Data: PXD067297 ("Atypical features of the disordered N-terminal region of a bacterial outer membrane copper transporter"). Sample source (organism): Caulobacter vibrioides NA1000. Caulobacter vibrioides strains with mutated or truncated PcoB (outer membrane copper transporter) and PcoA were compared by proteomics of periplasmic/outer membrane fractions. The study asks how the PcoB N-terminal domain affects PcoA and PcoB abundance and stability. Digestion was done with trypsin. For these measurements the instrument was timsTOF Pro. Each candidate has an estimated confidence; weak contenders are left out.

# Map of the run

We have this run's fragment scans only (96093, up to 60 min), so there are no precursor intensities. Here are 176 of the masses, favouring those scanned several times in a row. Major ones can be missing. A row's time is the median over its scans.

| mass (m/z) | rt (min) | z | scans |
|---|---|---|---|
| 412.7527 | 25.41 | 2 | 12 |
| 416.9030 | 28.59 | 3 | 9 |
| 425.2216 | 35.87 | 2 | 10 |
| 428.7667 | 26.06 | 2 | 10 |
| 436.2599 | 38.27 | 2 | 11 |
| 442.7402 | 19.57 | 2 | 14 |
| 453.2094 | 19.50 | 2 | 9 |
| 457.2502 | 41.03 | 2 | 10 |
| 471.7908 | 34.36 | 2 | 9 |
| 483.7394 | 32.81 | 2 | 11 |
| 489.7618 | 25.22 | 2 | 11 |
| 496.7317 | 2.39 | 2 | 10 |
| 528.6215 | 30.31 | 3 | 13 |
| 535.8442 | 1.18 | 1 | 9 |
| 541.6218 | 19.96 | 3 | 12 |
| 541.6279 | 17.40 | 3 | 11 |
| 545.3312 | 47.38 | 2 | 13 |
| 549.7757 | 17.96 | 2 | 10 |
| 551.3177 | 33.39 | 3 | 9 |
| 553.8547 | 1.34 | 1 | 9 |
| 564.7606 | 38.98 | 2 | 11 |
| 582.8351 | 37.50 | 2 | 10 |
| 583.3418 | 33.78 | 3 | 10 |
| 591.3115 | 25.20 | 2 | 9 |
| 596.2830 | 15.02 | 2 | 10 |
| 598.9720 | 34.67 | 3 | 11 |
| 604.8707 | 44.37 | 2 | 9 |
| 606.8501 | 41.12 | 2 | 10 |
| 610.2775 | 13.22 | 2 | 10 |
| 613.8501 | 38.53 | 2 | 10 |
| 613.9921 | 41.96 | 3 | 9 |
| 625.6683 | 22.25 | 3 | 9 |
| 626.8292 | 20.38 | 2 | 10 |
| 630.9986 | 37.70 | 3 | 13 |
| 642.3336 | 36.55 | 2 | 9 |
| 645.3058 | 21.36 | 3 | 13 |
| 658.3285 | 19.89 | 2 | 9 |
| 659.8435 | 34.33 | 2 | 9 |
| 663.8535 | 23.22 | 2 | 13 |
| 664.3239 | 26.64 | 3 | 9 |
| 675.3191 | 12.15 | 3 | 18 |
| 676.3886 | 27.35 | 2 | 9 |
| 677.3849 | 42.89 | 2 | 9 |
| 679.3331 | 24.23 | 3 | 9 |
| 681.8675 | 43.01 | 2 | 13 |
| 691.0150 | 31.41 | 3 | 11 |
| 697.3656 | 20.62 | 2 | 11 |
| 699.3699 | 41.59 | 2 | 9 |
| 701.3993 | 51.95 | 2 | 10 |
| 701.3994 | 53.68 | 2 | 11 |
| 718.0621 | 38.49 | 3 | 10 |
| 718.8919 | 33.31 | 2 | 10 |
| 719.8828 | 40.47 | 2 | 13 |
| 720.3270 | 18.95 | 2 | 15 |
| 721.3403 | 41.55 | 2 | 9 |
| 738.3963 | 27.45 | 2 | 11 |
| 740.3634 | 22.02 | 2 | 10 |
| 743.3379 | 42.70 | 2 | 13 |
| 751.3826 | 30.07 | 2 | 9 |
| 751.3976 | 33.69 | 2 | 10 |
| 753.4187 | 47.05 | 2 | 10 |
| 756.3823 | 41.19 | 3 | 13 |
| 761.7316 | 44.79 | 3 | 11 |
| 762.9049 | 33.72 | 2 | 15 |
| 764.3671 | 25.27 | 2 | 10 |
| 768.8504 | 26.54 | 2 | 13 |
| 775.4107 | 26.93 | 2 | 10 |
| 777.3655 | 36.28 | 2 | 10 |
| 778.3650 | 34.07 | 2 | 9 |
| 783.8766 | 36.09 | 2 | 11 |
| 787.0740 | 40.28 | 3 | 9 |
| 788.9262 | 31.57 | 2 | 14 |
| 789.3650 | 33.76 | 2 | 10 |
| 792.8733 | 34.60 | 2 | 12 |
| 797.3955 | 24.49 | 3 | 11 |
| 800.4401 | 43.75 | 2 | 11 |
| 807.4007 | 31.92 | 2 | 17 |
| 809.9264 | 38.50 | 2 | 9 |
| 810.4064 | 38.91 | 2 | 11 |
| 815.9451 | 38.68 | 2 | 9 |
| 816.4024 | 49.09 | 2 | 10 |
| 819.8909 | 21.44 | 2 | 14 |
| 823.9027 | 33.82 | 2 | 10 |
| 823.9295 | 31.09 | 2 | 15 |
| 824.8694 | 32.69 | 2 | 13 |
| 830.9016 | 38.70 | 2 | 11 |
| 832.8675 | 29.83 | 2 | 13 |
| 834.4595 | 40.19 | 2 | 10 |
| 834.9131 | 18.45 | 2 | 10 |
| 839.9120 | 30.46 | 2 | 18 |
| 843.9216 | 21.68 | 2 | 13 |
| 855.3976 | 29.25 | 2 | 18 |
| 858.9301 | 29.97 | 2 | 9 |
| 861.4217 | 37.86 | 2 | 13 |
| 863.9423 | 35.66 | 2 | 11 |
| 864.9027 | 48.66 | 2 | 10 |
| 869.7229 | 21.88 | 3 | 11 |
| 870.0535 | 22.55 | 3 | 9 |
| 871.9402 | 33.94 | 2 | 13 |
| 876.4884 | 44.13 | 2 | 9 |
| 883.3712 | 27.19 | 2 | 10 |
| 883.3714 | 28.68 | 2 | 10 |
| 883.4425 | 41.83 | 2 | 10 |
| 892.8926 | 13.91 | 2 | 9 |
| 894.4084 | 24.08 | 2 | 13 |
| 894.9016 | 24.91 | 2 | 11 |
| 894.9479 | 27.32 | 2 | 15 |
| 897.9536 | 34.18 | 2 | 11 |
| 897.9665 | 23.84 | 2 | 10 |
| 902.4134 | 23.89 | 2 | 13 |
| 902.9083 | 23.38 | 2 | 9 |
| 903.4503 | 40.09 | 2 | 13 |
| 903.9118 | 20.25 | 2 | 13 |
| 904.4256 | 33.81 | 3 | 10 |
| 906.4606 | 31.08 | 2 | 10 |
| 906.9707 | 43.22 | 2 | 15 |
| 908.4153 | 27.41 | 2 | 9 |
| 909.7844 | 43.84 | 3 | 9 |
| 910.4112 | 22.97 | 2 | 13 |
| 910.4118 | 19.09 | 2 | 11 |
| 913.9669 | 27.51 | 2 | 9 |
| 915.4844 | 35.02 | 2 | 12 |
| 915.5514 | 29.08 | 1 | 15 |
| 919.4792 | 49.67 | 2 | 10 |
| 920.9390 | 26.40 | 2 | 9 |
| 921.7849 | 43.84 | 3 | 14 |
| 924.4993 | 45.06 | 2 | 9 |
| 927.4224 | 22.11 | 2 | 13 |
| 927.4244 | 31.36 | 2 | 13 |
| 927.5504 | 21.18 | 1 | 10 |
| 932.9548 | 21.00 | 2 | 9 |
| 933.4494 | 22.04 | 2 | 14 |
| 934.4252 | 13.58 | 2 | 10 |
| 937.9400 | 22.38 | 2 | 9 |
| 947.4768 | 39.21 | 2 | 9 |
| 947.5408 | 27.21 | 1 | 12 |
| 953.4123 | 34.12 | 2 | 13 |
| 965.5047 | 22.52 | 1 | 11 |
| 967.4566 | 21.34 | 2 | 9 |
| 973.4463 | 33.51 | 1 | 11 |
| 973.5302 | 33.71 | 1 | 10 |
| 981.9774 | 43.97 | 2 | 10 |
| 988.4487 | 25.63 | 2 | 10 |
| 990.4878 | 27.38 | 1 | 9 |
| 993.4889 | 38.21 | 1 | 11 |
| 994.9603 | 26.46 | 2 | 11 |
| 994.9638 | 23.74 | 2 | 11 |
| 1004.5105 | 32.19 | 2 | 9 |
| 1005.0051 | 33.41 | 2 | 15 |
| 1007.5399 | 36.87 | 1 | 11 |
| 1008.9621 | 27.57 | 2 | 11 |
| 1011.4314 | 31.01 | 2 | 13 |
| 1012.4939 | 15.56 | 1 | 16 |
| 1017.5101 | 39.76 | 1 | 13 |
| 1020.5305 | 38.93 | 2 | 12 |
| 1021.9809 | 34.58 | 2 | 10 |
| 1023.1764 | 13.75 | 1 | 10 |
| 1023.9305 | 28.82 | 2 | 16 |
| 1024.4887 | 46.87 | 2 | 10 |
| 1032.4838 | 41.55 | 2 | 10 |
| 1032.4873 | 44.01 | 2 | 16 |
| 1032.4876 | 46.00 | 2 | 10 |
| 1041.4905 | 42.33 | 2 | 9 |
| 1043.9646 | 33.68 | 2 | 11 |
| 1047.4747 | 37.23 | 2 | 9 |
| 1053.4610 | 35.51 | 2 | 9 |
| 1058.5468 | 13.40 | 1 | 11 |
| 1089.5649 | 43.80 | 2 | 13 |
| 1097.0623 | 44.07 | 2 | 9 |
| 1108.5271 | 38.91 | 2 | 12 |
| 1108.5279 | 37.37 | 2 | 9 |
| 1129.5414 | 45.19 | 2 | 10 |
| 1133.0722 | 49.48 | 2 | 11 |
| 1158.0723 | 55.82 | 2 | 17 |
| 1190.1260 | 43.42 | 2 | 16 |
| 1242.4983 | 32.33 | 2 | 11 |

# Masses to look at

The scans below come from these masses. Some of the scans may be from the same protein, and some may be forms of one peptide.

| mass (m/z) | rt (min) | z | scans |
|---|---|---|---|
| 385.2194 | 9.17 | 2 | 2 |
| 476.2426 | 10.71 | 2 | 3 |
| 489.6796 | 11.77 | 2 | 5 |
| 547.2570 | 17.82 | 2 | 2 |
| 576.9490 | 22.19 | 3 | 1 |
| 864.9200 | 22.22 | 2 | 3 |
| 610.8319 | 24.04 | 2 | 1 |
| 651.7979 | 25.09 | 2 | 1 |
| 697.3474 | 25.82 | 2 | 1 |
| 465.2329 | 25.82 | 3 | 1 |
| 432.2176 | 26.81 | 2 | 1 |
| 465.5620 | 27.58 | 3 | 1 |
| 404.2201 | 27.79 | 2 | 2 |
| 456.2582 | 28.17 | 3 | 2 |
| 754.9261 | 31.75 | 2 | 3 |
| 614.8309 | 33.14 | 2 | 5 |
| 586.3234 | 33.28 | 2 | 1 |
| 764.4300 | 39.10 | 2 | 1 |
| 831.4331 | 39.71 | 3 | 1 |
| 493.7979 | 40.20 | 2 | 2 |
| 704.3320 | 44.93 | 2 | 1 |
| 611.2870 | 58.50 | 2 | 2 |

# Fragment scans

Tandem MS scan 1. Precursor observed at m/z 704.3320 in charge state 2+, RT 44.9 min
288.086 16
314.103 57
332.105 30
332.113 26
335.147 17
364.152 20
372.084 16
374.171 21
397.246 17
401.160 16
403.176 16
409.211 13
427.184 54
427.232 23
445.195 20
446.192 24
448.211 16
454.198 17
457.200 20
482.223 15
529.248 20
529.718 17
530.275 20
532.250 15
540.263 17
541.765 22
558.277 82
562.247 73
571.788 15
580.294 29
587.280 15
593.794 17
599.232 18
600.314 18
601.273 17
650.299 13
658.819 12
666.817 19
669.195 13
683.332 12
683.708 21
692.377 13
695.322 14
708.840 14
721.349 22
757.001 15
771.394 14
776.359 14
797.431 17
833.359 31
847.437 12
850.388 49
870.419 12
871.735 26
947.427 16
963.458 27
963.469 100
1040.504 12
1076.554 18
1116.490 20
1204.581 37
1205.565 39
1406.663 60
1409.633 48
Leading candidate: DDTILMRDPFQG
ID confidence: very high
Ion assignments:
288.086 16 unassigned
314.103 57 b(3)-H2O
332.105 30 unassigned
332.113 26 b(3)
335.147 17 unassigned
364.152 20 unassigned
372.084 16 unassigned
374.171 21 unassigned
397.246 17 unassigned
401.160 16 unassigned
403.176 16 internal MRD
409.211 13 unassigned
427.184 54 b(4)-H2O
427.232 23 unassigned
445.195 20 b(4)
446.192 24 unassigned
448.211 16 y(4)
454.198 17 unassigned
457.200 20 unassigned
482.223 15 unassigned
529.248 20 b(9)^2+
529.718 17 unassigned
530.275 20 y(9)-NH3^2+
532.250 15 unassigned
540.263 17 b(5)-H2O
541.765 22 unassigned
558.277 82 b(5)
562.247 73 unassigned
571.788 15 unassigned
580.294 29 y(10)-H2O^2+
587.280 15 unassigned
593.794 17 unassigned
599.232 18 unassigned
600.314 18 unassigned
601.273 17 unassigned
650.299 13 unassigned
658.819 12 unassigned
666.817 19 b(11)^2+
669.195 13 unassigned
683.332 12 unassigned
683.708 21 unassigned
692.377 13 unassigned
695.322 14 p-H2O^2+
708.840 14 unassigned
721.349 22 unassigned
757.001 15 unassigned
771.394 14 unassigned
776.359 14 unassigned
797.431 17 unassigned
833.359 31 y(7)-NH3
847.437 12 unassigned
850.388 49 y(7)
870.419 12 unassigned
871.735 26 unassigned
947.427 16 unassigned
963.458 27 unassigned
963.469 100 y(8)
1040.504 12 unassigned
1076.554 18 y(9)
1116.490 20 unassigned
1204.581 37 b(10)
1205.565 39 unassigned
1406.663 60 unassigned
1409.633 48 unassigned

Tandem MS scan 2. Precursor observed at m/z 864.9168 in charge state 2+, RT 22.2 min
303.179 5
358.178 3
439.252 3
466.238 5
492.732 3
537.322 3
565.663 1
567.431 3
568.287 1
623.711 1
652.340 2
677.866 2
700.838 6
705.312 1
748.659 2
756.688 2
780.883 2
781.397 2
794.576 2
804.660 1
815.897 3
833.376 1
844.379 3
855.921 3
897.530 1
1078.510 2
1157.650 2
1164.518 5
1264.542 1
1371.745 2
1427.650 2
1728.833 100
Leading candidate: VASAHVSLMQESADQR
ID confidence: high
Ion assignments:
303.179 5 y(2)
358.178 3 unassigned
439.252 3 unassigned
466.238 5 b(5)
492.732 3 unassigned
537.322 3 unassigned
565.663 1 unassigned
567.431 3 unassigned
568.287 1 b(11)-H2O^2+
623.711 1 unassigned
652.340 2 b(7)
677.866 2 unassigned
700.838 6 y(12)^2+
705.312 1 y(6)
748.659 2 unassigned
756.688 2 unassigned
780.883 2 unassigned
781.397 2 unassigned
794.576 2 unassigned
804.660 1 unassigned
815.897 3 unassigned
833.376 1 y(7)
844.379 3 unassigned
855.921 3 p-H2O^2+
897.530 1 unassigned
1078.510 2 unassigned
1157.650 2 unassigned
1164.518 5 y(10)
1264.542 1 unassigned
1371.745 2 unassigned
1427.650 2 unassigned
1728.833 100 p

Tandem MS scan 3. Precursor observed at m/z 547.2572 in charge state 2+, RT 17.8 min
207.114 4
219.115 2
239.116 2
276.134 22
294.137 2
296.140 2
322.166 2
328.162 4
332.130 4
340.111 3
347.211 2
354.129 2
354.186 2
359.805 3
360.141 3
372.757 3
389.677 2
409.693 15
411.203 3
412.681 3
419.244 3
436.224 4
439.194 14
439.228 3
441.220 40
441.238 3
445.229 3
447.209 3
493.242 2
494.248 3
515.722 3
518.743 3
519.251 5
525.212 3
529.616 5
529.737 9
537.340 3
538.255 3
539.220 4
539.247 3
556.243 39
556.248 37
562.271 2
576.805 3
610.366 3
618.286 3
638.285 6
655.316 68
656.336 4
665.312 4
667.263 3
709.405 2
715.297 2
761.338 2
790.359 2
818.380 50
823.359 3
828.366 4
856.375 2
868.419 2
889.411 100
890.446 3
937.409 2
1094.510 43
Leading candidate: GFAYVDHER
ID confidence: very high
Ion assignments:
207.114 4 unassigned
219.115 2 internal FA
239.116 2 unassigned
276.134 22 b(3)
294.137 2 unassigned
296.140 2 unassigned
322.166 2 unassigned
328.162 4 y(5)^2+
332.130 4 unassigned
340.111 3 unassigned
347.211 2 unassigned
354.129 2 unassigned
354.186 2 unassigned
359.805 3 unassigned
360.141 3 unassigned
372.757 3 unassigned
389.677 2 unassigned
409.693 15 y(6)^2+
411.203 3 a(4)
412.681 3 unassigned
419.244 3 unassigned
436.224 4 unassigned
439.194 14 b(4)
439.228 3 unassigned
441.220 40 y(3)
441.238 3 unassigned
445.229 3 unassigned
447.209 3 unassigned
493.242 2 unassigned
494.248 3 unassigned
515.722 3 unassigned
518.743 3 y(8)^2+
519.251 5 unassigned
525.212 3 unassigned
529.616 5 unassigned
529.737 9 unassigned
537.340 3 unassigned
538.255 3 p-H2O^2+
539.220 4 y(4)-NH3
539.247 3 unassigned
556.243 39 unassigned
556.248 37 y(4)
562.271 2 unassigned
576.805 3 unassigned
610.366 3 unassigned
618.286 3 unassigned
638.285 6 y(5)-NH3
655.316 68 y(5)
656.336 4 unassigned
665.312 4 unassigned
667.263 3 unassigned
709.405 2 unassigned
715.297 2 unassigned
761.338 2 unassigned
790.359 2 b(7)
818.380 50 y(6)
823.359 3 unassigned
828.366 4 unassigned
856.375 2 unassigned
868.419 2 unassigned
889.411 100 y(7)
890.446 3 unassigned
937.409 2 unassigned
1094.510 43 unassigned

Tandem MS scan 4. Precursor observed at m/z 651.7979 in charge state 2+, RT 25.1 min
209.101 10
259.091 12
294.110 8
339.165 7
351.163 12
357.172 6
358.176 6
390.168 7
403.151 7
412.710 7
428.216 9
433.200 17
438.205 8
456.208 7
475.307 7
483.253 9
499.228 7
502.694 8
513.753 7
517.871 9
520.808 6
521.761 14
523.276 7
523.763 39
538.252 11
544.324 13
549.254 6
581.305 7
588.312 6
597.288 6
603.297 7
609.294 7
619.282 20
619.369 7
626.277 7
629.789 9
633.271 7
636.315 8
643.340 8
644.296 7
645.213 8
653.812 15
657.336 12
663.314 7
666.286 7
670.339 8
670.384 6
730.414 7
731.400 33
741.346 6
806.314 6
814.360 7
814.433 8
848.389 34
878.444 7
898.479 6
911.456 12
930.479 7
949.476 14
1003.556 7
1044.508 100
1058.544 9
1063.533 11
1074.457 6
Leading candidate: EEPVTQWEER
ID confidence: high
Ion assignments:
209.101 10 unassigned
259.091 12 b(2)
294.110 8 unassigned
339.165 7 unassigned
351.163 12 unassigned
357.172 6 unassigned
358.176 6 unassigned
390.168 7 unassigned
403.151 7 unassigned
412.710 7 unassigned
428.216 9 unassigned
433.200 17 y(3)
438.205 8 unassigned
456.208 7 unassigned
475.307 7 unassigned
483.253 9 unassigned
499.228 7 unassigned
502.694 8 unassigned
513.753 7 y(8)-H2O^2+
517.871 9 unassigned
520.808 6 unassigned
521.761 14 unassigned
523.276 7 unassigned
523.763 39 unassigned
538.252 11 b(5)-H2O
544.324 13 unassigned
549.254 6 unassigned
581.305 7 unassigned
588.312 6 unassigned
597.288 6 unassigned
603.297 7 unassigned
609.294 7 unassigned
619.282 20 y(4)
619.369 7 unassigned
626.277 7 unassigned
629.789 9 unassigned
633.271 7 unassigned
636.315 8 unassigned
643.340 8 unassigned
644.296 7 unassigned
645.213 8 unassigned
653.812 15 unassigned
657.336 12 unassigned
663.314 7 unassigned
666.286 7 unassigned
670.339 8 unassigned
670.384 6 unassigned
730.414 7 unassigned
731.400 33 unassigned
741.346 6 unassigned
806.314 6 unassigned
814.360 7 unassigned
814.433 8 unassigned
848.389 34 y(6)
878.444 7 unassigned
898.479 6 unassigned
911.456 12 unassigned
930.479 7 unassigned
949.476 14 unassigned
1003.556 7 unassigned
1044.508 100 y(8)
1058.544 9 unassigned
1063.533 11 unassigned
1074.457 6 unassigned

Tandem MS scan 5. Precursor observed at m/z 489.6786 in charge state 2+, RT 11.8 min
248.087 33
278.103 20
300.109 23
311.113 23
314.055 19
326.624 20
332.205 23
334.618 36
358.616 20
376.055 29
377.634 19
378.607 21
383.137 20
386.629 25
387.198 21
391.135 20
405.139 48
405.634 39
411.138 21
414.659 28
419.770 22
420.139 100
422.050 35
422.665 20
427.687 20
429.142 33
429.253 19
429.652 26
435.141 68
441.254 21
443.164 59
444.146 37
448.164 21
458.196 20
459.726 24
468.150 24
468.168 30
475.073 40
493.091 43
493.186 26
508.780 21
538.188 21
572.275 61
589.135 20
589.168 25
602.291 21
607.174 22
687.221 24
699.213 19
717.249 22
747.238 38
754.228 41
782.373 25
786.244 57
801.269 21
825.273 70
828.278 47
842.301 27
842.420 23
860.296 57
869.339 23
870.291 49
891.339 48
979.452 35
Leading candidate: unassigned

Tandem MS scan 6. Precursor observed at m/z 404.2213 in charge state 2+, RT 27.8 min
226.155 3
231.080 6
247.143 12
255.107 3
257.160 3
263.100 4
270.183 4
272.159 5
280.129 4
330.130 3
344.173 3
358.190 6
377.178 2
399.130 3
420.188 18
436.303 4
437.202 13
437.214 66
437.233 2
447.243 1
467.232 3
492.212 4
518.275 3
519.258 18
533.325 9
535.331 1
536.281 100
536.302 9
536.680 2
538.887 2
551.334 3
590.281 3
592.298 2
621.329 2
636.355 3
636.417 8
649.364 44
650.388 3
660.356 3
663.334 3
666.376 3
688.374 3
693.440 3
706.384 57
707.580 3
Leading candidate: TGLVFDR
ID confidence: very high
Ion assignments:
226.155 3 unassigned
231.080 6 unassigned
247.143 12 internal VF
255.107 3 unassigned
257.160 3 unassigned
263.100 4 internal FD
270.183 4 unassigned
272.159 5 b(3)
280.129 4 unassigned
330.130 3 unassigned
344.173 3 unassigned
358.190 6 unassigned
377.178 2 unassigned
399.130 3 unassigned
420.188 18 y(3)-NH3
436.303 4 unassigned
437.202 13 unassigned
437.214 66 y(3)
437.233 2 unassigned
447.243 1 unassigned
467.232 3 unassigned
492.212 4 unassigned
518.275 3 y(4)-H2O
519.258 18 y(4)-NH3
533.325 9 unassigned
535.331 1 unassigned
536.281 100 y(4)
536.302 9 unassigned
536.680 2 unassigned
538.887 2 unassigned
551.334 3 unassigned
590.281 3 unassigned
592.298 2 unassigned
621.329 2 unassigned
636.355 3 unassigned
636.417 8 unassigned
649.364 44 y(5)
650.388 3 unassigned
660.356 3 unassigned
663.334 3 unassigned
666.376 3 unassigned
688.374 3 y(6)-H2O
693.440 3 unassigned
706.384 57 y(6)
707.580 3 unassigned

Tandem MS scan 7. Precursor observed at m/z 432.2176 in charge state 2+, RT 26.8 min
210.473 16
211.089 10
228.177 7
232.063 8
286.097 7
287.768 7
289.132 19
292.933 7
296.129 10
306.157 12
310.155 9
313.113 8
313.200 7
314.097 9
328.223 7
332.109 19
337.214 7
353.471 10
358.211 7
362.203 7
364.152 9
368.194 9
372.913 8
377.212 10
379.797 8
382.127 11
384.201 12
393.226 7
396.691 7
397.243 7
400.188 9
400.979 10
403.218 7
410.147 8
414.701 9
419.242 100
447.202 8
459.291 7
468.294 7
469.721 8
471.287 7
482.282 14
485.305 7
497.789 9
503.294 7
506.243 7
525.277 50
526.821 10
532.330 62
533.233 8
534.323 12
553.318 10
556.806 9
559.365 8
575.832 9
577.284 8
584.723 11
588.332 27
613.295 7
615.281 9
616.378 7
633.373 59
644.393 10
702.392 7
Relative to scan 1, the neutral mass is about 544.23 Da lighter. Recurring here: scan 1's b(3). Shifted by that mass: that scan's y(7) to 306.157 (y(2) here), y(8) to 419.242 (y(3) here), y(9) to 532.330 (y(4) here).
Leading candidate: DDTILMR
ID confidence: very high
Ion assignments:
210.473 16 unassigned
211.089 10 unassigned
228.177 7 unassigned
232.063 8 unassigned
286.097 7 unassigned
287.768 7 unassigned
289.132 19 y(2)-NH3
292.933 7 unassigned
296.129 10 unassigned
306.157 12 y(2)
310.155 9 unassigned
313.113 8 unassigned
313.200 7 unassigned
314.097 9 b(3)-H2O
328.223 7 internal TIL
332.109 19 b(3)
337.214 7 unassigned
353.471 10 unassigned
358.211 7 unassigned
362.203 7 unassigned
364.152 9 unassigned
368.194 9 unassigned
372.913 8 unassigned
377.212 10 unassigned
379.797 8 unassigned
382.127 11 unassigned
384.201 12 unassigned
393.226 7 unassigned
396.691 7 unassigned
397.243 7 unassigned
400.188 9 unassigned
400.979 10 unassigned
403.218 7 unassigned
410.147 8 unassigned
414.701 9 unassigned
419.242 100 y(3)
447.202 8 unassigned
459.291 7 unassigned
468.294 7 unassigned
469.721 8 unassigned
471.287 7 unassigned
482.282 14 unassigned
485.305 7 unassigned
497.789 9 unassigned
503.294 7 unassigned
506.243 7 unassigned
525.277 50 unassigned
526.821 10 unassigned
532.330 62 y(4)
533.233 8 unassigned
534.323 12 unassigned
553.318 10 unassigned
556.806 9 unassigned
559.365 8 unassigned
575.832 9 unassigned
577.284 8 unassigned
584.723 11 unassigned
588.332 27 unassigned
613.295 7 unassigned
615.281 9 unassigned
616.378 7 unassigned
633.373 59 y(5)
644.393 10 unassigned
702.392 7 unassigned

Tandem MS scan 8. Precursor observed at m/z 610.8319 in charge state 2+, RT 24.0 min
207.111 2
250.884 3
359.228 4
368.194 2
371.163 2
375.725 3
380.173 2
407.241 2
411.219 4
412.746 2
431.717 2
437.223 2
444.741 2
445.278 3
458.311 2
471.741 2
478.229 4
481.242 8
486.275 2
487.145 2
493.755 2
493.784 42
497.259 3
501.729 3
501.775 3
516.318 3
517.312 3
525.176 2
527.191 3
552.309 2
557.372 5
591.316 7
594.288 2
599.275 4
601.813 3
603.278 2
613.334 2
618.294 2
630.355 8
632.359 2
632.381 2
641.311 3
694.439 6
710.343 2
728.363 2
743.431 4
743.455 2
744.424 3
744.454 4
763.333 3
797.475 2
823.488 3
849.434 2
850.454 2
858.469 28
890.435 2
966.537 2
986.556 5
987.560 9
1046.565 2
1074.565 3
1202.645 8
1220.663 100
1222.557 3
Leading candidate: SFKDLNANAIK
ID confidence: very high
Ion assignments:
207.111 2 a(2)
250.884 3 unassigned
359.228 4 unassigned
368.194 2 unassigned
371.163 2 unassigned
375.725 3 unassigned
380.173 2 unassigned
407.241 2 unassigned
411.219 4 unassigned
412.746 2 unassigned
431.717 2 unassigned
437.223 2 unassigned
444.741 2 unassigned
445.278 3 y(4)
458.311 2 unassigned
471.741 2 unassigned
478.229 4 b(4)
481.242 8 b(9)^2+
486.275 2 unassigned
487.145 2 unassigned
493.755 2 unassigned
493.784 42 y(9)^2+
497.259 3 unassigned
501.729 3 unassigned
501.775 3 unassigned
516.318 3 y(5)
517.312 3 unassigned
525.176 2 unassigned
527.191 3 unassigned
552.309 2 unassigned
557.372 5 unassigned
591.316 7 b(5)
594.288 2 unassigned
599.275 4 unassigned
601.813 3 unassigned
603.278 2 unassigned
613.334 2 y(6)-NH3
618.294 2 unassigned
630.355 8 y(6)
632.359 2 unassigned
632.381 2 unassigned
641.311 3 unassigned
694.439 6 unassigned
710.343 2 unassigned
728.363 2 unassigned
743.431 4 y(7)
743.455 2 unassigned
744.424 3 unassigned
744.454 4 unassigned
763.333 3 unassigned
797.475 2 unassigned
823.488 3 unassigned
849.434 2 unassigned
850.454 2 unassigned
858.469 28 y(8)
890.435 2 b(8)
966.537 2 unassigned
986.556 5 y(9)
987.560 9 unassigned
1046.565 2 a(10)
1074.565 3 b(10)
1202.645 8 unassigned
1220.663 100 p
1222.557 3 unassigned

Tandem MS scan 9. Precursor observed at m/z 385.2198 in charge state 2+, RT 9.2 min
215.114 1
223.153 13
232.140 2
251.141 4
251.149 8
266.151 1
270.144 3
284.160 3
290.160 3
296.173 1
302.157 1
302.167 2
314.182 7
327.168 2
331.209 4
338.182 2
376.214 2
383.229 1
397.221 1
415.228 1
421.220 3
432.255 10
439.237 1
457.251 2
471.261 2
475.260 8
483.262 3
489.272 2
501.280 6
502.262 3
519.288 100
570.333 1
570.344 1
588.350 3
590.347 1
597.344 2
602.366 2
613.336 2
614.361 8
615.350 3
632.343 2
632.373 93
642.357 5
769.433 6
Leading candidate: HLSTVGR
ID confidence: very high
Ion assignments:
215.114 1 y(2)-NH3
223.153 13 a(2)
232.140 2 y(2)
251.141 4 y(5)-H2O^2+
251.149 8 b(2)
266.151 1 unassigned
270.144 3 unassigned
284.160 3 unassigned
290.160 3 unassigned
296.173 1 unassigned
302.157 1 unassigned
302.167 2 unassigned
314.182 7 y(3)-NH3
327.168 2 unassigned
331.209 4 y(3)
338.182 2 b(3)
376.214 2 p-H2O^2+
383.229 1 unassigned
397.221 1 unassigned
415.228 1 y(4)-NH3
421.220 3 b(4)-H2O
432.255 10 y(4)
439.237 1 unassigned
457.251 2 unassigned
471.261 2 unassigned
475.260 8 unassigned
483.262 3 unassigned
489.272 2 unassigned
501.280 6 y(5)-H2O
502.262 3 y(5)-NH3
519.288 100 y(5)
570.333 1 unassigned
570.344 1 unassigned
588.350 3 unassigned
590.347 1 unassigned
597.344 2 unassigned
602.366 2 unassigned
613.336 2 unassigned
614.361 8 y(6)-H2O
615.350 3 y(6)-NH3
632.343 2 unassigned
632.373 93 y(6)
642.357 5 unassigned
769.433 6 p

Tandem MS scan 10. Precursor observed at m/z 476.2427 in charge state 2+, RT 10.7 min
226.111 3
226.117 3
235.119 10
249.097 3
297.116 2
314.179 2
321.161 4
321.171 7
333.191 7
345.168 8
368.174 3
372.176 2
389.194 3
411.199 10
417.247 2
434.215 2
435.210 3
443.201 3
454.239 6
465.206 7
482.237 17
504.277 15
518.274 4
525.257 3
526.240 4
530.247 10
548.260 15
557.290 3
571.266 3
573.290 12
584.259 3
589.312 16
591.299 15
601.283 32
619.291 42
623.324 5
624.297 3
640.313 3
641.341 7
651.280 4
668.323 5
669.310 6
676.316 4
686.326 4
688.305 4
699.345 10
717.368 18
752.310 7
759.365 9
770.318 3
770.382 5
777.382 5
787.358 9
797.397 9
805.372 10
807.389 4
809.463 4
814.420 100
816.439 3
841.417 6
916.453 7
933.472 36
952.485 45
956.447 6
Leading candidate: HPQANAWK
ID confidence: very high
Ion assignments:
226.111 3 unassigned
226.117 3 internal PQ
235.119 10 b(2)
249.097 3 unassigned
297.116 2 unassigned
314.179 2 unassigned
321.161 4 unassigned
321.171 7 unassigned
333.191 7 y(2)
345.168 8 b(3)-H2O
368.174 3 unassigned
372.176 2 unassigned
389.194 3 unassigned
411.199 10 internal PQAN
417.247 2 unassigned
434.215 2 b(4)
435.210 3 unassigned
443.201 3 internal ANAW
454.239 6 unassigned
465.206 7 unassigned
482.237 17 internal PQANA
504.277 15 unassigned
518.274 4 y(4)
525.257 3 unassigned
526.240 4 unassigned
530.247 10 b(5)-H2O
548.260 15 b(5)
557.290 3 unassigned
571.266 3 unassigned
573.290 12 unassigned
584.259 3 unassigned
589.312 16 y(5)
591.299 15 a(6)
601.283 32 b(6)-H2O
619.291 42 b(6)
623.324 5 unassigned
624.297 3 unassigned
640.313 3 unassigned
641.341 7 unassigned
651.280 4 unassigned
668.323 5 unassigned
669.310 6 unassigned
676.316 4 unassigned
686.326 4 unassigned
688.305 4 unassigned
699.345 10 unassigned
717.368 18 y(6)
752.310 7 unassigned
759.365 9 unassigned
770.318 3 unassigned
770.382 5 unassigned
777.382 5 a(7)
787.358 9 b(7)-H2O
797.397 9 y(7)-NH3
805.372 10 b(7)
807.389 4 unassigned
809.463 4 unassigned
814.420 100 y(7)
816.439 3 unassigned
841.417 6 unassigned
916.453 7 unassigned
933.472 36 unassigned
952.485 45 unassigned
956.447 6 unassigned

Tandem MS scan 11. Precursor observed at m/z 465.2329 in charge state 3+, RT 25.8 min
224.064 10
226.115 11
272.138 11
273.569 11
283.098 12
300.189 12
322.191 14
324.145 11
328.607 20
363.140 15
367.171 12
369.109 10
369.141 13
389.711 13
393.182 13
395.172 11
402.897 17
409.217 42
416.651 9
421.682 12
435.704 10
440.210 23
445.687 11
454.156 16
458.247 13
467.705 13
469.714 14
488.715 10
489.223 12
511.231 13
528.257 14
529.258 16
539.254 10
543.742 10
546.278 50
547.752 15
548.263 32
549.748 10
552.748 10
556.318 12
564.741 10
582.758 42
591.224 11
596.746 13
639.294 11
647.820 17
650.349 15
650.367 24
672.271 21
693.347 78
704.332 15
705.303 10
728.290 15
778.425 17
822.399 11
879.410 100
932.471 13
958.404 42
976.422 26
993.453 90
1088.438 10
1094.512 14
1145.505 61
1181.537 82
Leading candidate: VLSTNGEFHSFR
ID confidence: very high
Ion assignments:
224.064 10 unassigned
226.115 11 unassigned
272.138 11 unassigned
273.569 11 unassigned
283.098 12 unassigned
300.189 12 b(3)
322.191 14 y(2)
324.145 11 unassigned
328.607 20 unassigned
363.140 15 unassigned
367.171 12 unassigned
369.109 10 unassigned
369.141 13 unassigned
389.711 13 unassigned
393.182 13 unassigned
395.172 11 unassigned
402.897 17 unassigned
409.217 42 y(3)
416.651 9 unassigned
421.682 12 unassigned
435.704 10 unassigned
440.210 23 y(7)^2+
445.687 11 unassigned
454.156 16 unassigned
458.247 13 unassigned
467.705 13 unassigned
469.714 14 unassigned
488.715 10 y(8)-NH3^2+
489.223 12 unassigned
511.231 13 unassigned
528.257 14 y(4)-H2O
529.258 16 y(4)-NH3
539.254 10 unassigned
543.742 10 unassigned
546.278 50 y(4)
547.752 15 y(9)^2+
548.263 32 unassigned
549.748 10 unassigned
552.748 10 unassigned
556.318 12 unassigned
564.741 10 unassigned
582.758 42 y(10)-NH3^2+
591.224 11 unassigned
596.746 13 unassigned
639.294 11 y(11)-NH3^2+
647.820 17 y(11)^2+
650.349 15 unassigned
650.367 24 unassigned
672.271 21 unassigned
693.347 78 y(5)
704.332 15 unassigned
705.303 10 unassigned
728.290 15 unassigned
778.425 17 unassigned
822.399 11 y(6)
879.410 100 y(7)
932.471 13 unassigned
958.404 42 unassigned
976.422 26 y(8)-NH3
993.453 90 y(8)
1088.438 10 unassigned
1094.512 14 y(9)
1145.505 61 unassigned
1181.537 82 y(10)

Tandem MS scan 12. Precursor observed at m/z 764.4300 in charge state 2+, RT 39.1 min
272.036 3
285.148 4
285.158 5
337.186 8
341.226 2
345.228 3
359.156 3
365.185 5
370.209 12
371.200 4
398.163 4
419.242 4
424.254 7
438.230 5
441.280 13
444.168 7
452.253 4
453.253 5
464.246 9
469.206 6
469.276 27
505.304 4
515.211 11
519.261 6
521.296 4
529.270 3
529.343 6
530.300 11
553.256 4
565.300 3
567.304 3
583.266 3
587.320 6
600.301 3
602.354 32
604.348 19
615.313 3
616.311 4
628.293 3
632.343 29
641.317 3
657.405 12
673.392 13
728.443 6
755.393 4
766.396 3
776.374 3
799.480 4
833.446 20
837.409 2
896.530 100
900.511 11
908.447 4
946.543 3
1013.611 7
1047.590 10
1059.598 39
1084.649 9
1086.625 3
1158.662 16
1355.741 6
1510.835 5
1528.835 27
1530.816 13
Leading candidate: ALGQVYPAAQALVAR
ID confidence: high
Ion assignments:
272.036 3 unassigned
285.148 4 unassigned
285.158 5 internal GQV
337.186 8 unassigned
341.226 2 unassigned
345.228 3 y(3)
359.156 3 unassigned
365.185 5 unassigned
370.209 12 b(4)
371.200 4 unassigned
398.163 4 unassigned
419.242 4 unassigned
424.254 7 unassigned
438.230 5 unassigned
441.280 13 y(4)-NH3
444.168 7 unassigned
452.253 4 b(5)-NH3
453.253 5 unassigned
464.246 9 unassigned
469.206 6 unassigned
469.276 27 b(5)
505.304 4 unassigned
515.211 11 unassigned
519.261 6 unassigned
521.296 4 unassigned
529.270 3 unassigned
529.343 6 y(5)
530.300 11 y(10)^2+
553.256 4 unassigned
565.300 3 unassigned
567.304 3 unassigned
583.266 3 unassigned
587.320 6 unassigned
600.301 3 unassigned
602.354 32 unassigned
604.348 19 a(6)
615.313 3 b(6)-NH3
616.311 4 unassigned
628.293 3 unassigned
632.343 29 b(6)
641.317 3 unassigned
657.405 12 y(6)
673.392 13 unassigned
728.443 6 y(7)
755.393 4 unassigned
766.396 3 unassigned
776.374 3 unassigned
799.480 4 y(8)
833.446 20 unassigned
837.409 2 unassigned
896.530 100 y(9)
900.511 11 unassigned
908.447 4 unassigned
946.543 3 unassigned
1013.611 7 unassigned
1047.590 10 unassigned
1059.598 39 y(10)
1084.649 9 unassigned
1086.625 3 unassigned
1158.662 16 y(11)
1355.741 6 unassigned
1510.835 5 unassigned
1528.835 27 unassigned
1530.816 13 unassigned

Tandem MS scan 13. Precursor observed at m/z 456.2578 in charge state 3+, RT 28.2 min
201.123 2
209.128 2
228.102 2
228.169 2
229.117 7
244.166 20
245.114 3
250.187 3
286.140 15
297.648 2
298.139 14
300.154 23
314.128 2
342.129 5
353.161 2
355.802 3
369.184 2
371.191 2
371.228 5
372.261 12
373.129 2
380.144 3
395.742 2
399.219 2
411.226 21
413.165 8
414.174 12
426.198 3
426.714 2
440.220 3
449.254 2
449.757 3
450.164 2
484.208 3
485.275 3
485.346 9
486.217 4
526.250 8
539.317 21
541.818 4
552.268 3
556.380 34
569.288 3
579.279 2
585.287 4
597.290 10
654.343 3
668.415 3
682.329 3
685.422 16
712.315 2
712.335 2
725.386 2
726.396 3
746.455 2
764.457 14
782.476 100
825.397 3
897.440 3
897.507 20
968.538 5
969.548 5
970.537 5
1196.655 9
Leading candidate: VADLADPEALKPK
ID confidence: very high
Ion assignments:
201.123 2 internal DL-CO
209.128 2 unassigned
228.102 2 unassigned
228.169 2 unassigned
229.117 7 internal DL
244.166 20 y(2)
245.114 3 unassigned
250.187 3 unassigned
286.140 15 b(3)
297.648 2 unassigned
298.139 14 internal PEA
300.154 23 internal ADL
314.128 2 unassigned
342.129 5 internal DPE
353.161 2 unassigned
355.802 3 unassigned
369.184 2 unassigned
371.191 2 internal ADLA
371.228 5 a(4)
372.261 12 y(3)
373.129 2 unassigned
380.144 3 unassigned
395.742 2 unassigned
399.219 2 b(4)
411.226 21 internal PEAL
413.165 8 internal ADPE
414.174 12 unassigned
426.198 3 unassigned
426.714 2 unassigned
440.220 3 unassigned
449.254 2 y(8)^2+
449.757 3 unassigned
450.164 2 unassigned
484.208 3 unassigned
485.275 3 unassigned
485.346 9 y(4)
486.217 4 unassigned
526.250 8 unassigned
539.317 21 internal PEALK
541.818 4 unassigned
552.268 3 unassigned
556.380 34 y(5)
569.288 3 unassigned
579.279 2 unassigned
585.287 4 b(6)
597.290 10 unassigned
654.343 3 a(7)
668.415 3 unassigned
682.329 3 b(7)
685.422 16 y(6)
712.315 2 unassigned
712.335 2 unassigned
725.386 2 unassigned
726.396 3 unassigned
746.455 2 unassigned
764.457 14 y(7)-H2O
782.476 100 y(7)
825.397 3 unassigned
897.440 3 unassigned
897.507 20 y(8)
968.538 5 y(9)
969.548 5 y(9) 13C
970.537 5 unassigned
1196.655 9 y(11)

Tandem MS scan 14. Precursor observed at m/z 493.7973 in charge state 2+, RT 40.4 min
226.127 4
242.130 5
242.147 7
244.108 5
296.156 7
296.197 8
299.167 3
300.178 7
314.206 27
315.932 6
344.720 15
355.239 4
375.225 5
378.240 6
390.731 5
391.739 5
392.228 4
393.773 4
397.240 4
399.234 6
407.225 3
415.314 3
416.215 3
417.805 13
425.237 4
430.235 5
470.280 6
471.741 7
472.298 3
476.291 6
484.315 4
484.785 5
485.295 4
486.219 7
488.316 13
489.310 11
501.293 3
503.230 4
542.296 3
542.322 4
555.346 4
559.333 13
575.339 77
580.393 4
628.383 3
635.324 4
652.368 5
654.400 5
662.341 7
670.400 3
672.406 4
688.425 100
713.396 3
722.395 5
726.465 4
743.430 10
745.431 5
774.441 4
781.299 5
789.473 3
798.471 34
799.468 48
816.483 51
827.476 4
Leading candidate: GLQLSLLDK
ID confidence: very high
Ion assignments:
226.127 4 unassigned
242.130 5 unassigned
242.147 7 unassigned
244.108 5 unassigned
296.156 7 unassigned
296.197 8 internal LSL-H2O
299.167 3 b(3)
300.178 7 unassigned
314.206 27 internal LSL
315.932 6 unassigned
344.720 15 y(6)^2+
355.239 4 unassigned
375.225 5 y(3)
378.240 6 unassigned
390.731 5 unassigned
391.739 5 unassigned
392.228 4 unassigned
393.773 4 unassigned
397.240 4 unassigned
399.234 6 unassigned
407.225 3 unassigned
415.314 3 unassigned
416.215 3 unassigned
417.805 13 unassigned
425.237 4 unassigned
430.235 5 unassigned
470.280 6 unassigned
471.741 7 unassigned
472.298 3 unassigned
476.291 6 unassigned
484.315 4 unassigned
484.785 5 p-H2O^2+
485.295 4 unassigned
486.219 7 unassigned
488.316 13 y(4)
489.310 11 unassigned
501.293 3 unassigned
503.230 4 unassigned
542.296 3 unassigned
542.322 4 unassigned
555.346 4 unassigned
559.333 13 unassigned
575.339 77 y(5)
580.393 4 unassigned
628.383 3 unassigned
635.324 4 unassigned
652.368 5 unassigned
654.400 5 unassigned
662.341 7 unassigned
670.400 3 y(6)-H2O
672.406 4 unassigned
688.425 100 y(6)
713.396 3 unassigned
722.395 5 unassigned
726.465 4 unassigned
743.430 10 unassigned
745.431 5 unassigned
774.441 4 unassigned
781.299 5 unassigned
789.473 3 unassigned
798.471 34 y(7)-H2O
799.468 48 y(7)-NH3
816.483 51 y(7)
827.476 4 unassigned

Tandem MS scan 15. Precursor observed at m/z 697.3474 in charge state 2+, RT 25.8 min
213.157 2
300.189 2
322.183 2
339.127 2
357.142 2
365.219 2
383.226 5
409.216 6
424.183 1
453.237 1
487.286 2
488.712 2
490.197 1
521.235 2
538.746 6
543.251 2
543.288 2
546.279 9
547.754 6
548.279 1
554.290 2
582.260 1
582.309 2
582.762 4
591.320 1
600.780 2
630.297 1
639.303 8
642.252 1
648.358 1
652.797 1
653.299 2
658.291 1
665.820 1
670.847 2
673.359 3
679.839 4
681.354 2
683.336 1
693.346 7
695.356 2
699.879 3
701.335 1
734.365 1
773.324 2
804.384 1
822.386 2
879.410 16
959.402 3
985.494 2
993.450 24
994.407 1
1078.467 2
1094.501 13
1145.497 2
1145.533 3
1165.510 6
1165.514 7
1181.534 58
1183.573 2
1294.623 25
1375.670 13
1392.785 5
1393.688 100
The same neutral mass as scan 11, at another charge and at about the same time. Recurring here: scan 11's y(4), y(5), y(6), y(7), y(8), y(9), y(9)^2+ and y(10).
Leading candidate: VLSTNGEFHSFR
ID confidence: very high
Ion assignments:
213.157 2 b(2)
300.189 2 b(3)
322.183 2 y(2)
339.127 2 unassigned
357.142 2 unassigned
365.219 2 unassigned
383.226 5 b(4)-H2O
409.216 6 y(3)
424.183 1 unassigned
453.237 1 unassigned
487.286 2 unassigned
488.712 2 y(8)-NH3^2+
490.197 1 unassigned
521.235 2 unassigned
538.746 6 y(9)-H2O^2+
543.251 2 unassigned
543.288 2 unassigned
546.279 9 y(4)
547.754 6 y(9)^2+
548.279 1 unassigned
554.290 2 b(6)-H2O
582.260 1 y(10)-H2O^2+
582.309 2 unassigned
582.762 4 y(10)-NH3^2+
591.320 1 unassigned
600.780 2 unassigned
630.297 1 unassigned
639.303 8 y(11)-NH3^2+
642.252 1 unassigned
648.358 1 unassigned
652.797 1 unassigned
653.299 2 unassigned
658.291 1 unassigned
665.820 1 unassigned
670.847 2 unassigned
673.359 3 unassigned
679.839 4 unassigned
681.354 2 unassigned
683.336 1 b(7)-H2O
693.346 7 y(5)
695.356 2 unassigned
699.879 3 unassigned
701.335 1 b(7)
734.365 1 unassigned
773.324 2 unassigned
804.384 1 y(6)-H2O
822.386 2 y(6)
879.410 16 y(7)
959.402 3 unassigned
985.494 2 unassigned
993.450 24 y(8)
994.407 1 unassigned
1078.467 2 unassigned
1094.501 13 y(9)
1145.497 2 unassigned
1145.533 3 unassigned
1165.510 6 unassigned
1165.514 7 unassigned
1181.534 58 y(10)
1183.573 2 unassigned
1294.623 25 y(11)
1375.670 13 unassigned
1392.785 5 unassigned
1393.688 100 p

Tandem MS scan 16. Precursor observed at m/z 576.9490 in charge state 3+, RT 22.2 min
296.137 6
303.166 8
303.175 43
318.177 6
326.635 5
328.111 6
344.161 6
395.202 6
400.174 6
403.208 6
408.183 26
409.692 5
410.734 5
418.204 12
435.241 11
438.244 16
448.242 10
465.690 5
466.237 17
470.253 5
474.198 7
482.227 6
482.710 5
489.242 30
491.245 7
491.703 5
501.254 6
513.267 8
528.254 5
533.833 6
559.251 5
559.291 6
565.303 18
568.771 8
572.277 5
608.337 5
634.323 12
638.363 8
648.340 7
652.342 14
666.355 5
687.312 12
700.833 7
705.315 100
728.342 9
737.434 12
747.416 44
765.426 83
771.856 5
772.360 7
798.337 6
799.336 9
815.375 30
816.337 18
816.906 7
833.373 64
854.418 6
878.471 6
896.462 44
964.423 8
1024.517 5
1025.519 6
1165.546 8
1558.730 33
Same neutral mass as scan 2, at another charge and at about the same time. The peaks in common include that scan's b(5), b(7), y(2), y(6), y(7) and y(12)^2+.
Leading candidate: VASAHVSLMQESADQR
ID confidence: very high
Ion assignments:
296.137 6 internal SAH
303.166 8 unassigned
303.175 43 y(2)
318.177 6 unassigned
326.635 5 unassigned
328.111 6 unassigned
344.161 6 y(6)-H2O^2+
395.202 6 internal SAHV
400.174 6 unassigned
403.208 6 unassigned
408.183 26 y(7)-H2O^2+
409.692 5 unassigned
410.734 5 unassigned
418.204 12 y(3)
435.241 11 unassigned
438.244 16 a(5)
448.242 10 unassigned
465.690 5 unassigned
466.237 17 b(5)
470.253 5 unassigned
474.198 7 y(8)-NH3^2+
482.227 6 unassigned
482.710 5 y(8)^2+
489.242 30 y(4)
491.245 7 unassigned
491.703 5 unassigned
501.254 6 unassigned
513.267 8 unassigned
528.254 5 unassigned
533.833 6 unassigned
559.251 5 y(5)-NH3
559.291 6 unassigned
565.303 18 b(6)
568.771 8 b(11)-NH3^2+
572.277 5 unassigned
608.337 5 unassigned
634.323 12 b(7)-H2O
638.363 8 unassigned
648.340 7 unassigned
652.342 14 b(7)
666.355 5 unassigned
687.312 12 y(6)-H2O
700.833 7 y(12)^2+
705.315 100 y(6)
728.342 9 unassigned
737.434 12 a(8)
747.416 44 b(8)-H2O
765.426 83 b(8)
771.856 5 unassigned
772.360 7 unassigned
798.337 6 unassigned
799.336 9 unassigned
815.375 30 y(15)^2+
816.337 18 y(7)-NH3
816.906 7 unassigned
833.373 64 y(7)
854.418 6 unassigned
878.471 6 b(9)-H2O
896.462 44 b(9)
964.423 8 y(8)
1024.517 5 b(10)
1025.519 6 b(10) 13C
1165.546 8 unassigned
1558.730 33 y(14)

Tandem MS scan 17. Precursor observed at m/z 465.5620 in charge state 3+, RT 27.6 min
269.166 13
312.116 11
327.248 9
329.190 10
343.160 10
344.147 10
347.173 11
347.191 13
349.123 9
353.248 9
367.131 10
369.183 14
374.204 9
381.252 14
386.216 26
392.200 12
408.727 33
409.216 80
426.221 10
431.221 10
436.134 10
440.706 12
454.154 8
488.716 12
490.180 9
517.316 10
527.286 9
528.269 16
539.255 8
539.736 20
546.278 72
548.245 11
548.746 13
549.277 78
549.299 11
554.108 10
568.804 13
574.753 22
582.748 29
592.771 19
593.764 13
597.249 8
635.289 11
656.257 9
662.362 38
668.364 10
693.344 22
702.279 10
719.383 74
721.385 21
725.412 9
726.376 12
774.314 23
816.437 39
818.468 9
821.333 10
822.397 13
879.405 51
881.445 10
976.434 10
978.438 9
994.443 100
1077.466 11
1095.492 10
Compared with scan 15, the neutral mass is about 0.98 Da heavier. The peaks in common include that scan's y(3), y(4), y(5), y(6) and y(7). Shifted by that mass, divided by the ion's charge: that scan's y(8) to 994.443, y(9) to 1095.492, y(9)^2+ to 548.245.
Leading candidate: VLSTN[Deamidated]GEFHSFR
ID confidence: very high
Ion assignments:
269.166 13 unassigned
312.116 11 unassigned
327.248 9 unassigned
329.190 10 unassigned
343.160 10 unassigned
344.147 10 unassigned
347.173 11 y(5)^2+
347.191 13 unassigned
349.123 9 unassigned
353.248 9 unassigned
367.131 10 unassigned
369.183 14 unassigned
374.204 9 unassigned
381.252 14 unassigned
386.216 26 unassigned
392.200 12 y(3)-NH3
408.727 33 unassigned
409.216 80 y(3)
426.221 10 unassigned
431.221 10 unassigned
436.134 10 unassigned
440.706 12 unassigned
454.154 8 unassigned
488.716 12 y(8)-H2O^2+
490.180 9 unassigned
517.316 10 unassigned
527.286 9 unassigned
528.269 16 y(4)-H2O
539.255 8 unassigned
539.736 20 y(9)-NH3^2+
546.278 72 y(4)
548.245 11 y(9)^2+
548.746 13 y(9)^2+ 13C
549.277 78 unassigned
549.299 11 unassigned
554.108 10 unassigned
568.804 13 unassigned
574.753 22 unassigned
582.748 29 y(10)-H2O^2+
592.771 19 unassigned
593.764 13 unassigned
597.249 8 unassigned
635.289 11 unassigned
656.257 9 unassigned
662.362 38 unassigned
668.364 10 unassigned
693.344 22 y(5)
702.279 10 unassigned
719.383 74 unassigned
721.385 21 unassigned
725.412 9 unassigned
726.376 12 unassigned
774.314 23 unassigned
816.437 39 unassigned
818.468 9 unassigned
821.333 10 unassigned
822.397 13 y(6)
879.405 51 y(7)
881.445 10 unassigned
976.434 10 y(8)-H2O
978.438 9 unassigned
994.443 100 y(8)
1077.466 11 y(9)-H2O
1095.492 10 y(9)

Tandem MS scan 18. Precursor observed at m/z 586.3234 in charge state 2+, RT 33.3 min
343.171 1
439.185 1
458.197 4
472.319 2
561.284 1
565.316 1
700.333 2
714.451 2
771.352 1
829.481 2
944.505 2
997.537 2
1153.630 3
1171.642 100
Leading candidate: ARDDLEAILR
ID confidence: high
Ion assignments:
343.171 1 b(3)
439.185 1 unassigned
458.197 4 b(4)
472.319 2 y(4)
561.284 1 unassigned
565.316 1 unassigned
700.333 2 b(6)
714.451 2 y(6)
771.352 1 b(7)
829.481 2 y(7)
944.505 2 y(8)
997.537 2 b(9)
1153.630 3 unassigned
1171.642 100 p

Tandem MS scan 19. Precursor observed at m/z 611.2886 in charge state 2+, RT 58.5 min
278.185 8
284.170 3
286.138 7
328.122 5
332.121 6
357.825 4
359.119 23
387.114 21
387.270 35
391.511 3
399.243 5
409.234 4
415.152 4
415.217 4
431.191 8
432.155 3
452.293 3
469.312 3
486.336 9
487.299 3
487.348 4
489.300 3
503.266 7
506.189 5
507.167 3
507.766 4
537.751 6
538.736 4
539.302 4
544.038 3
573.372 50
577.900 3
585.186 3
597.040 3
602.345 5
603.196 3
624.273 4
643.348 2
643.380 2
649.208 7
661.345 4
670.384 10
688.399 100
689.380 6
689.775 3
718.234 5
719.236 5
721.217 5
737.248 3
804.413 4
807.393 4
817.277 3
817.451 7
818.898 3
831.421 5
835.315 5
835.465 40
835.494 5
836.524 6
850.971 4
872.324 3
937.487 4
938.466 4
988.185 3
Leading candidate: C[Pyro-carbamidomethyl]GWFDSVLVR
ID confidence: moderate
Ion assignments:
278.185 8 y(5)-H2O^2+
284.170 3 unassigned
286.138 7 unassigned
328.122 5 unassigned
332.121 6 unassigned
357.825 4 unassigned
359.119 23 a(3)
387.114 21 b(3)
387.270 35 y(3)
391.511 3 unassigned
399.243 5 unassigned
409.234 4 y(7)-H2O^2+
415.152 4 unassigned
415.217 4 internal DSVL
431.191 8 unassigned
432.155 3 unassigned
452.293 3 unassigned
469.312 3 y(4)-NH3
486.336 9 y(4)
487.299 3 unassigned
487.348 4 unassigned
489.300 3 unassigned
503.266 7 unassigned
506.189 5 unassigned
507.167 3 unassigned
507.766 4 unassigned
537.751 6 unassigned
538.736 4 unassigned
539.302 4 unassigned
544.038 3 unassigned
573.372 50 y(5)
577.900 3 unassigned
585.186 3 unassigned
597.040 3 unassigned
602.345 5 unassigned
603.196 3 unassigned
624.273 4 unassigned
643.348 2 unassigned
643.380 2 unassigned
649.208 7 b(5)
661.345 4 unassigned
670.384 10 y(6)-H2O
688.399 100 y(6)
689.380 6 unassigned
689.775 3 unassigned
718.234 5 b(6)-H2O
719.236 5 unassigned
721.217 5 unassigned
737.248 3 unassigned
804.413 4 unassigned
807.393 4 unassigned
817.277 3 unassigned
817.451 7 y(7)-H2O
818.898 3 unassigned
831.421 5 unassigned
835.315 5 b(7)
835.465 40 y(7)
835.494 5 unassigned
836.524 6 unassigned
850.971 4 unassigned
872.324 3 unassigned
937.487 4 unassigned
938.466 4 unassigned
988.185 3 unassigned

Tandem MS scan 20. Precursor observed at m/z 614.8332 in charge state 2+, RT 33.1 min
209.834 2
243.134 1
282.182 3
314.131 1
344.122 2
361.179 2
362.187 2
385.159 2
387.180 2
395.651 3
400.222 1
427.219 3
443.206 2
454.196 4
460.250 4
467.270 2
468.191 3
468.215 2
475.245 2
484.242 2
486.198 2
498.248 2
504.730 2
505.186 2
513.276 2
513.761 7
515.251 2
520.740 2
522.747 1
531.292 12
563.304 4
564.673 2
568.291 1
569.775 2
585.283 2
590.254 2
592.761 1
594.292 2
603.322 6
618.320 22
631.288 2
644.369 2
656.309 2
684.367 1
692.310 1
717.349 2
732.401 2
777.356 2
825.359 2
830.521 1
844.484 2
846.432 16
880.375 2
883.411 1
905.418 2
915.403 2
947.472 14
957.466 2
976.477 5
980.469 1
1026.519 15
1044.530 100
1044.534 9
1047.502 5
Leading candidate: AIPTDLSAVADR
ID confidence: very high
Ion assignments:
209.834 2 unassigned
243.134 1 unassigned
282.182 3 b(3)
314.131 1 unassigned
344.122 2 unassigned
361.179 2 y(3)
362.187 2 unassigned
385.159 2 unassigned
387.180 2 unassigned
395.651 3 unassigned
400.222 1 unassigned
427.219 3 internal IPTD
443.206 2 unassigned
454.196 4 unassigned
460.250 4 y(4)
467.270 2 unassigned
468.191 3 unassigned
468.215 2 unassigned
475.245 2 unassigned
484.242 2 unassigned
486.198 2 unassigned
498.248 2 b(5)
504.730 2 unassigned
505.186 2 unassigned
513.276 2 y(5)-H2O
513.761 7 y(10)-H2O^2+
515.251 2 unassigned
520.740 2 unassigned
522.747 1 unassigned
531.292 12 y(5)
563.304 4 unassigned
564.673 2 unassigned
568.291 1 unassigned
569.775 2 unassigned
585.283 2 internal PTDLSA
590.254 2 unassigned
592.761 1 unassigned
594.292 2 unassigned
603.322 6 unassigned
618.320 22 y(6)
631.288 2 unassigned
644.369 2 unassigned
656.309 2 unassigned
684.367 1 unassigned
692.310 1 unassigned
717.349 2 unassigned
732.401 2 unassigned
777.356 2 unassigned
825.359 2 unassigned
830.521 1 unassigned
844.484 2 unassigned
846.432 16 y(8)
880.375 2 unassigned
883.411 1 unassigned
905.418 2 unassigned
915.403 2 unassigned
947.472 14 y(9)
957.466 2 unassigned
976.477 5 unassigned
980.469 1 unassigned
1026.519 15 y(10)-H2O
1044.530 100 y(10)
1044.534 9 unassigned
1047.502 5 unassigned

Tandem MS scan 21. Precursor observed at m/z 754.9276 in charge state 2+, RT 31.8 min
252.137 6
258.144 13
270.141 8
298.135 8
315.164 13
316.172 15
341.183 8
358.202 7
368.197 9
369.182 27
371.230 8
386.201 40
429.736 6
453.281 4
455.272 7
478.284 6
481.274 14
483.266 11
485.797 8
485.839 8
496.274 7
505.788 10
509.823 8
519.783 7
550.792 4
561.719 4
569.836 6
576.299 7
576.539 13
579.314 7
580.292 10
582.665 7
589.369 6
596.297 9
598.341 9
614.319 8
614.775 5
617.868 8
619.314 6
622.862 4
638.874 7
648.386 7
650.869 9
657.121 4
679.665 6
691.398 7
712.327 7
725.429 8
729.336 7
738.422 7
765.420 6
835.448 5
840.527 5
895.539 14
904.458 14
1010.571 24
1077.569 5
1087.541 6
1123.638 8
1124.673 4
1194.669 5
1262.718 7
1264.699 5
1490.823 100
Leading candidate: QSVAIN[Deamidated]GIHGVALTK
ID confidence: moderate
Ion assignments:
252.137 6 unassigned
258.144 13 internal SVA
270.141 8 unassigned
298.135 8 b(3)-NH3
315.164 13 b(3)
316.172 15 unassigned
341.183 8 unassigned
358.202 7 unassigned
368.197 9 b(4)-H2O
369.182 27 b(4)-NH3
371.230 8 internal SVAI
386.201 40 b(4)
429.736 6 unassigned
453.281 4 unassigned
455.272 7 unassigned
478.284 6 unassigned
481.274 14 b(5)-H2O
483.266 11 unassigned
485.797 8 unassigned
485.839 8 unassigned
496.274 7 unassigned
505.788 10 y(10)^2+
509.823 8 unassigned
519.783 7 unassigned
550.792 4 unassigned
561.719 4 unassigned
569.836 6 unassigned
576.299 7 unassigned
576.539 13 unassigned
579.314 7 unassigned
580.292 10 unassigned
582.665 7 unassigned
589.369 6 unassigned
596.297 9 b(6)-H2O
598.341 9 unassigned
614.319 8 b(6)
614.775 5 unassigned
617.868 8 unassigned
619.314 6 unassigned
622.862 4 unassigned
638.874 7 y(13)-NH3^2+
648.386 7 unassigned
650.869 9 unassigned
657.121 4 unassigned
679.665 6 unassigned
691.398 7 unassigned
712.327 7 unassigned
725.429 8 y(7)
729.336 7 unassigned
738.422 7 unassigned
765.420 6 unassigned
835.448 5 unassigned
840.527 5 unassigned
895.539 14 y(9)
904.458 14 b(9)-NH3
1010.571 24 y(10)
1077.569 5 b(11)
1087.541 6 unassigned
1123.638 8 y(11)
1124.673 4 unassigned
1194.669 5 y(12)
1262.718 7 unassigned
1264.699 5 unassigned
1490.823 100 unassigned

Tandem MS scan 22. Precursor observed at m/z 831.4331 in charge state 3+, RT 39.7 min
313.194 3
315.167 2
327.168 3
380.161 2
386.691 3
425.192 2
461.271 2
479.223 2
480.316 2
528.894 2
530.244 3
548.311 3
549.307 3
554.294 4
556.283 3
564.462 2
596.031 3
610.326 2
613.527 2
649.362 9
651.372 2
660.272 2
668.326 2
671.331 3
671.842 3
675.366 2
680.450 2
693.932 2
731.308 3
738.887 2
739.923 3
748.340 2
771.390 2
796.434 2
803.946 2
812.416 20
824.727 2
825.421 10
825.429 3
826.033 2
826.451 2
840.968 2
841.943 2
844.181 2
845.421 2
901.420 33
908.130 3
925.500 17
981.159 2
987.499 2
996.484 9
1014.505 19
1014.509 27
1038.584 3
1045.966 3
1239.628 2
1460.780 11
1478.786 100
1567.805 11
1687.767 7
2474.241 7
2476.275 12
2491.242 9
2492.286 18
Leading candidate: unknown

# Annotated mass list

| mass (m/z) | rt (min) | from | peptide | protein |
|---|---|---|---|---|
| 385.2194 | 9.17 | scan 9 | HLSTVGR | purA |
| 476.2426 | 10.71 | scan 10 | HPQANAWK | Cysteine desulfhydrase/selenocysteine lyase (A0A0H3CDL2) |
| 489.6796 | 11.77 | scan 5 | unknown | - |
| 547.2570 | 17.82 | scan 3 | GFAYVDHER | RiboL-PSP-HEPN domain-containing protein (A0A0H3C941) |
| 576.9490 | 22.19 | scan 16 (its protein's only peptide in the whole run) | VASAHVSLMQESADQR | Oxalurate catabolism protein HpxZ (A0A0H3CB92) (rests on one peptide) |
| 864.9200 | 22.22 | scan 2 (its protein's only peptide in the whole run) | VASAHVSLMQESADQR | Oxalurate catabolism protein HpxZ (A0A0H3CB92) (rests on one peptide) |
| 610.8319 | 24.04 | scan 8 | SFKDLNANAIK | purA |
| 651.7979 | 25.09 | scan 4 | EEPVTQWEER | RiboL-PSP-HEPN domain-containing protein (A0A0H3C941) |
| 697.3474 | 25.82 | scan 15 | VLSTNGEFHSFR | Cysteine desulfhydrase/selenocysteine lyase (A0A0H3CDL2) |
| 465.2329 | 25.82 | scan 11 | VLSTNGEFHSFR | Cysteine desulfhydrase/selenocysteine lyase (A0A0H3CDL2) |
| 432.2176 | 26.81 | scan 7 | DDTILMR | purA |
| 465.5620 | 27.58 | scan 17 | VLSTN[Deamidated]GEFHSFR | Cysteine desulfhydrase/selenocysteine lyase (A0A0H3CDL2) |
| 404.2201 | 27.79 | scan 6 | TGLVFDR | Cysteine desulfhydrase/selenocysteine lyase (A0A0H3CDL2) |
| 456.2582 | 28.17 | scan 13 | VADLADPEALKPK | purA |
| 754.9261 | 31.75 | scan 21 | QSVAIN[Deamidated]GIHGVALTK (uncertain) | purA, if the peptide is right |
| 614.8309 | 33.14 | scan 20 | AIPTDLSAVADR | Cysteine desulfhydrase/selenocysteine lyase (A0A0H3CDL2) |
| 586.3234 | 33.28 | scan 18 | ARDDLEAILR | RiboL-PSP-HEPN domain-containing protein (A0A0H3C941) |
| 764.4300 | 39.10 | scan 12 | ALGQVYPAAQALVAR | Cysteine desulfhydrase/selenocysteine lyase (A0A0H3CDL2) |
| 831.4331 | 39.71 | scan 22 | unknown | - |
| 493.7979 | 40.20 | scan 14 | GLQLSLLDK | Cysteine desulfhydrase/selenocysteine lyase (A0A0H3CDL2) |
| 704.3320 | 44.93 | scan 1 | DDTILMRDPFQG | purA |
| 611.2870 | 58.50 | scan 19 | C[Pyro-carbamidomethyl]GWFDSVLVR (uncertain) | purA, if the peptide is right |

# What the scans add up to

- Scans 1, 7, 8, 9 and 13: 5 peptides of Adenylosuccinate synthetase (purA, B8H3C9). These scans cover residues 147-159, 287-293, 384-394 and 417-428 of its 428 residues. Scans 19 and 21 may belong here too.
- Scans 3, 4 and 18: 3 peptides of RiboL-PSP-HEPN domain-containing protein (CCNA_01785, A0A0H3C941). These scans cover residues 9-17, 145-154 and 164-173 of its 203 residues.
- Scans 6, 10, 11, 12, 14, 15, 17 and 20: 6 peptides of Cysteine desulfhydrase/selenocysteine lyase (CCNA_02979, A0A0H3CDL2). These scans cover residues 63-77, 112-123, 172-178, 203-214, 308-316 and 347-354 of its 394 residues.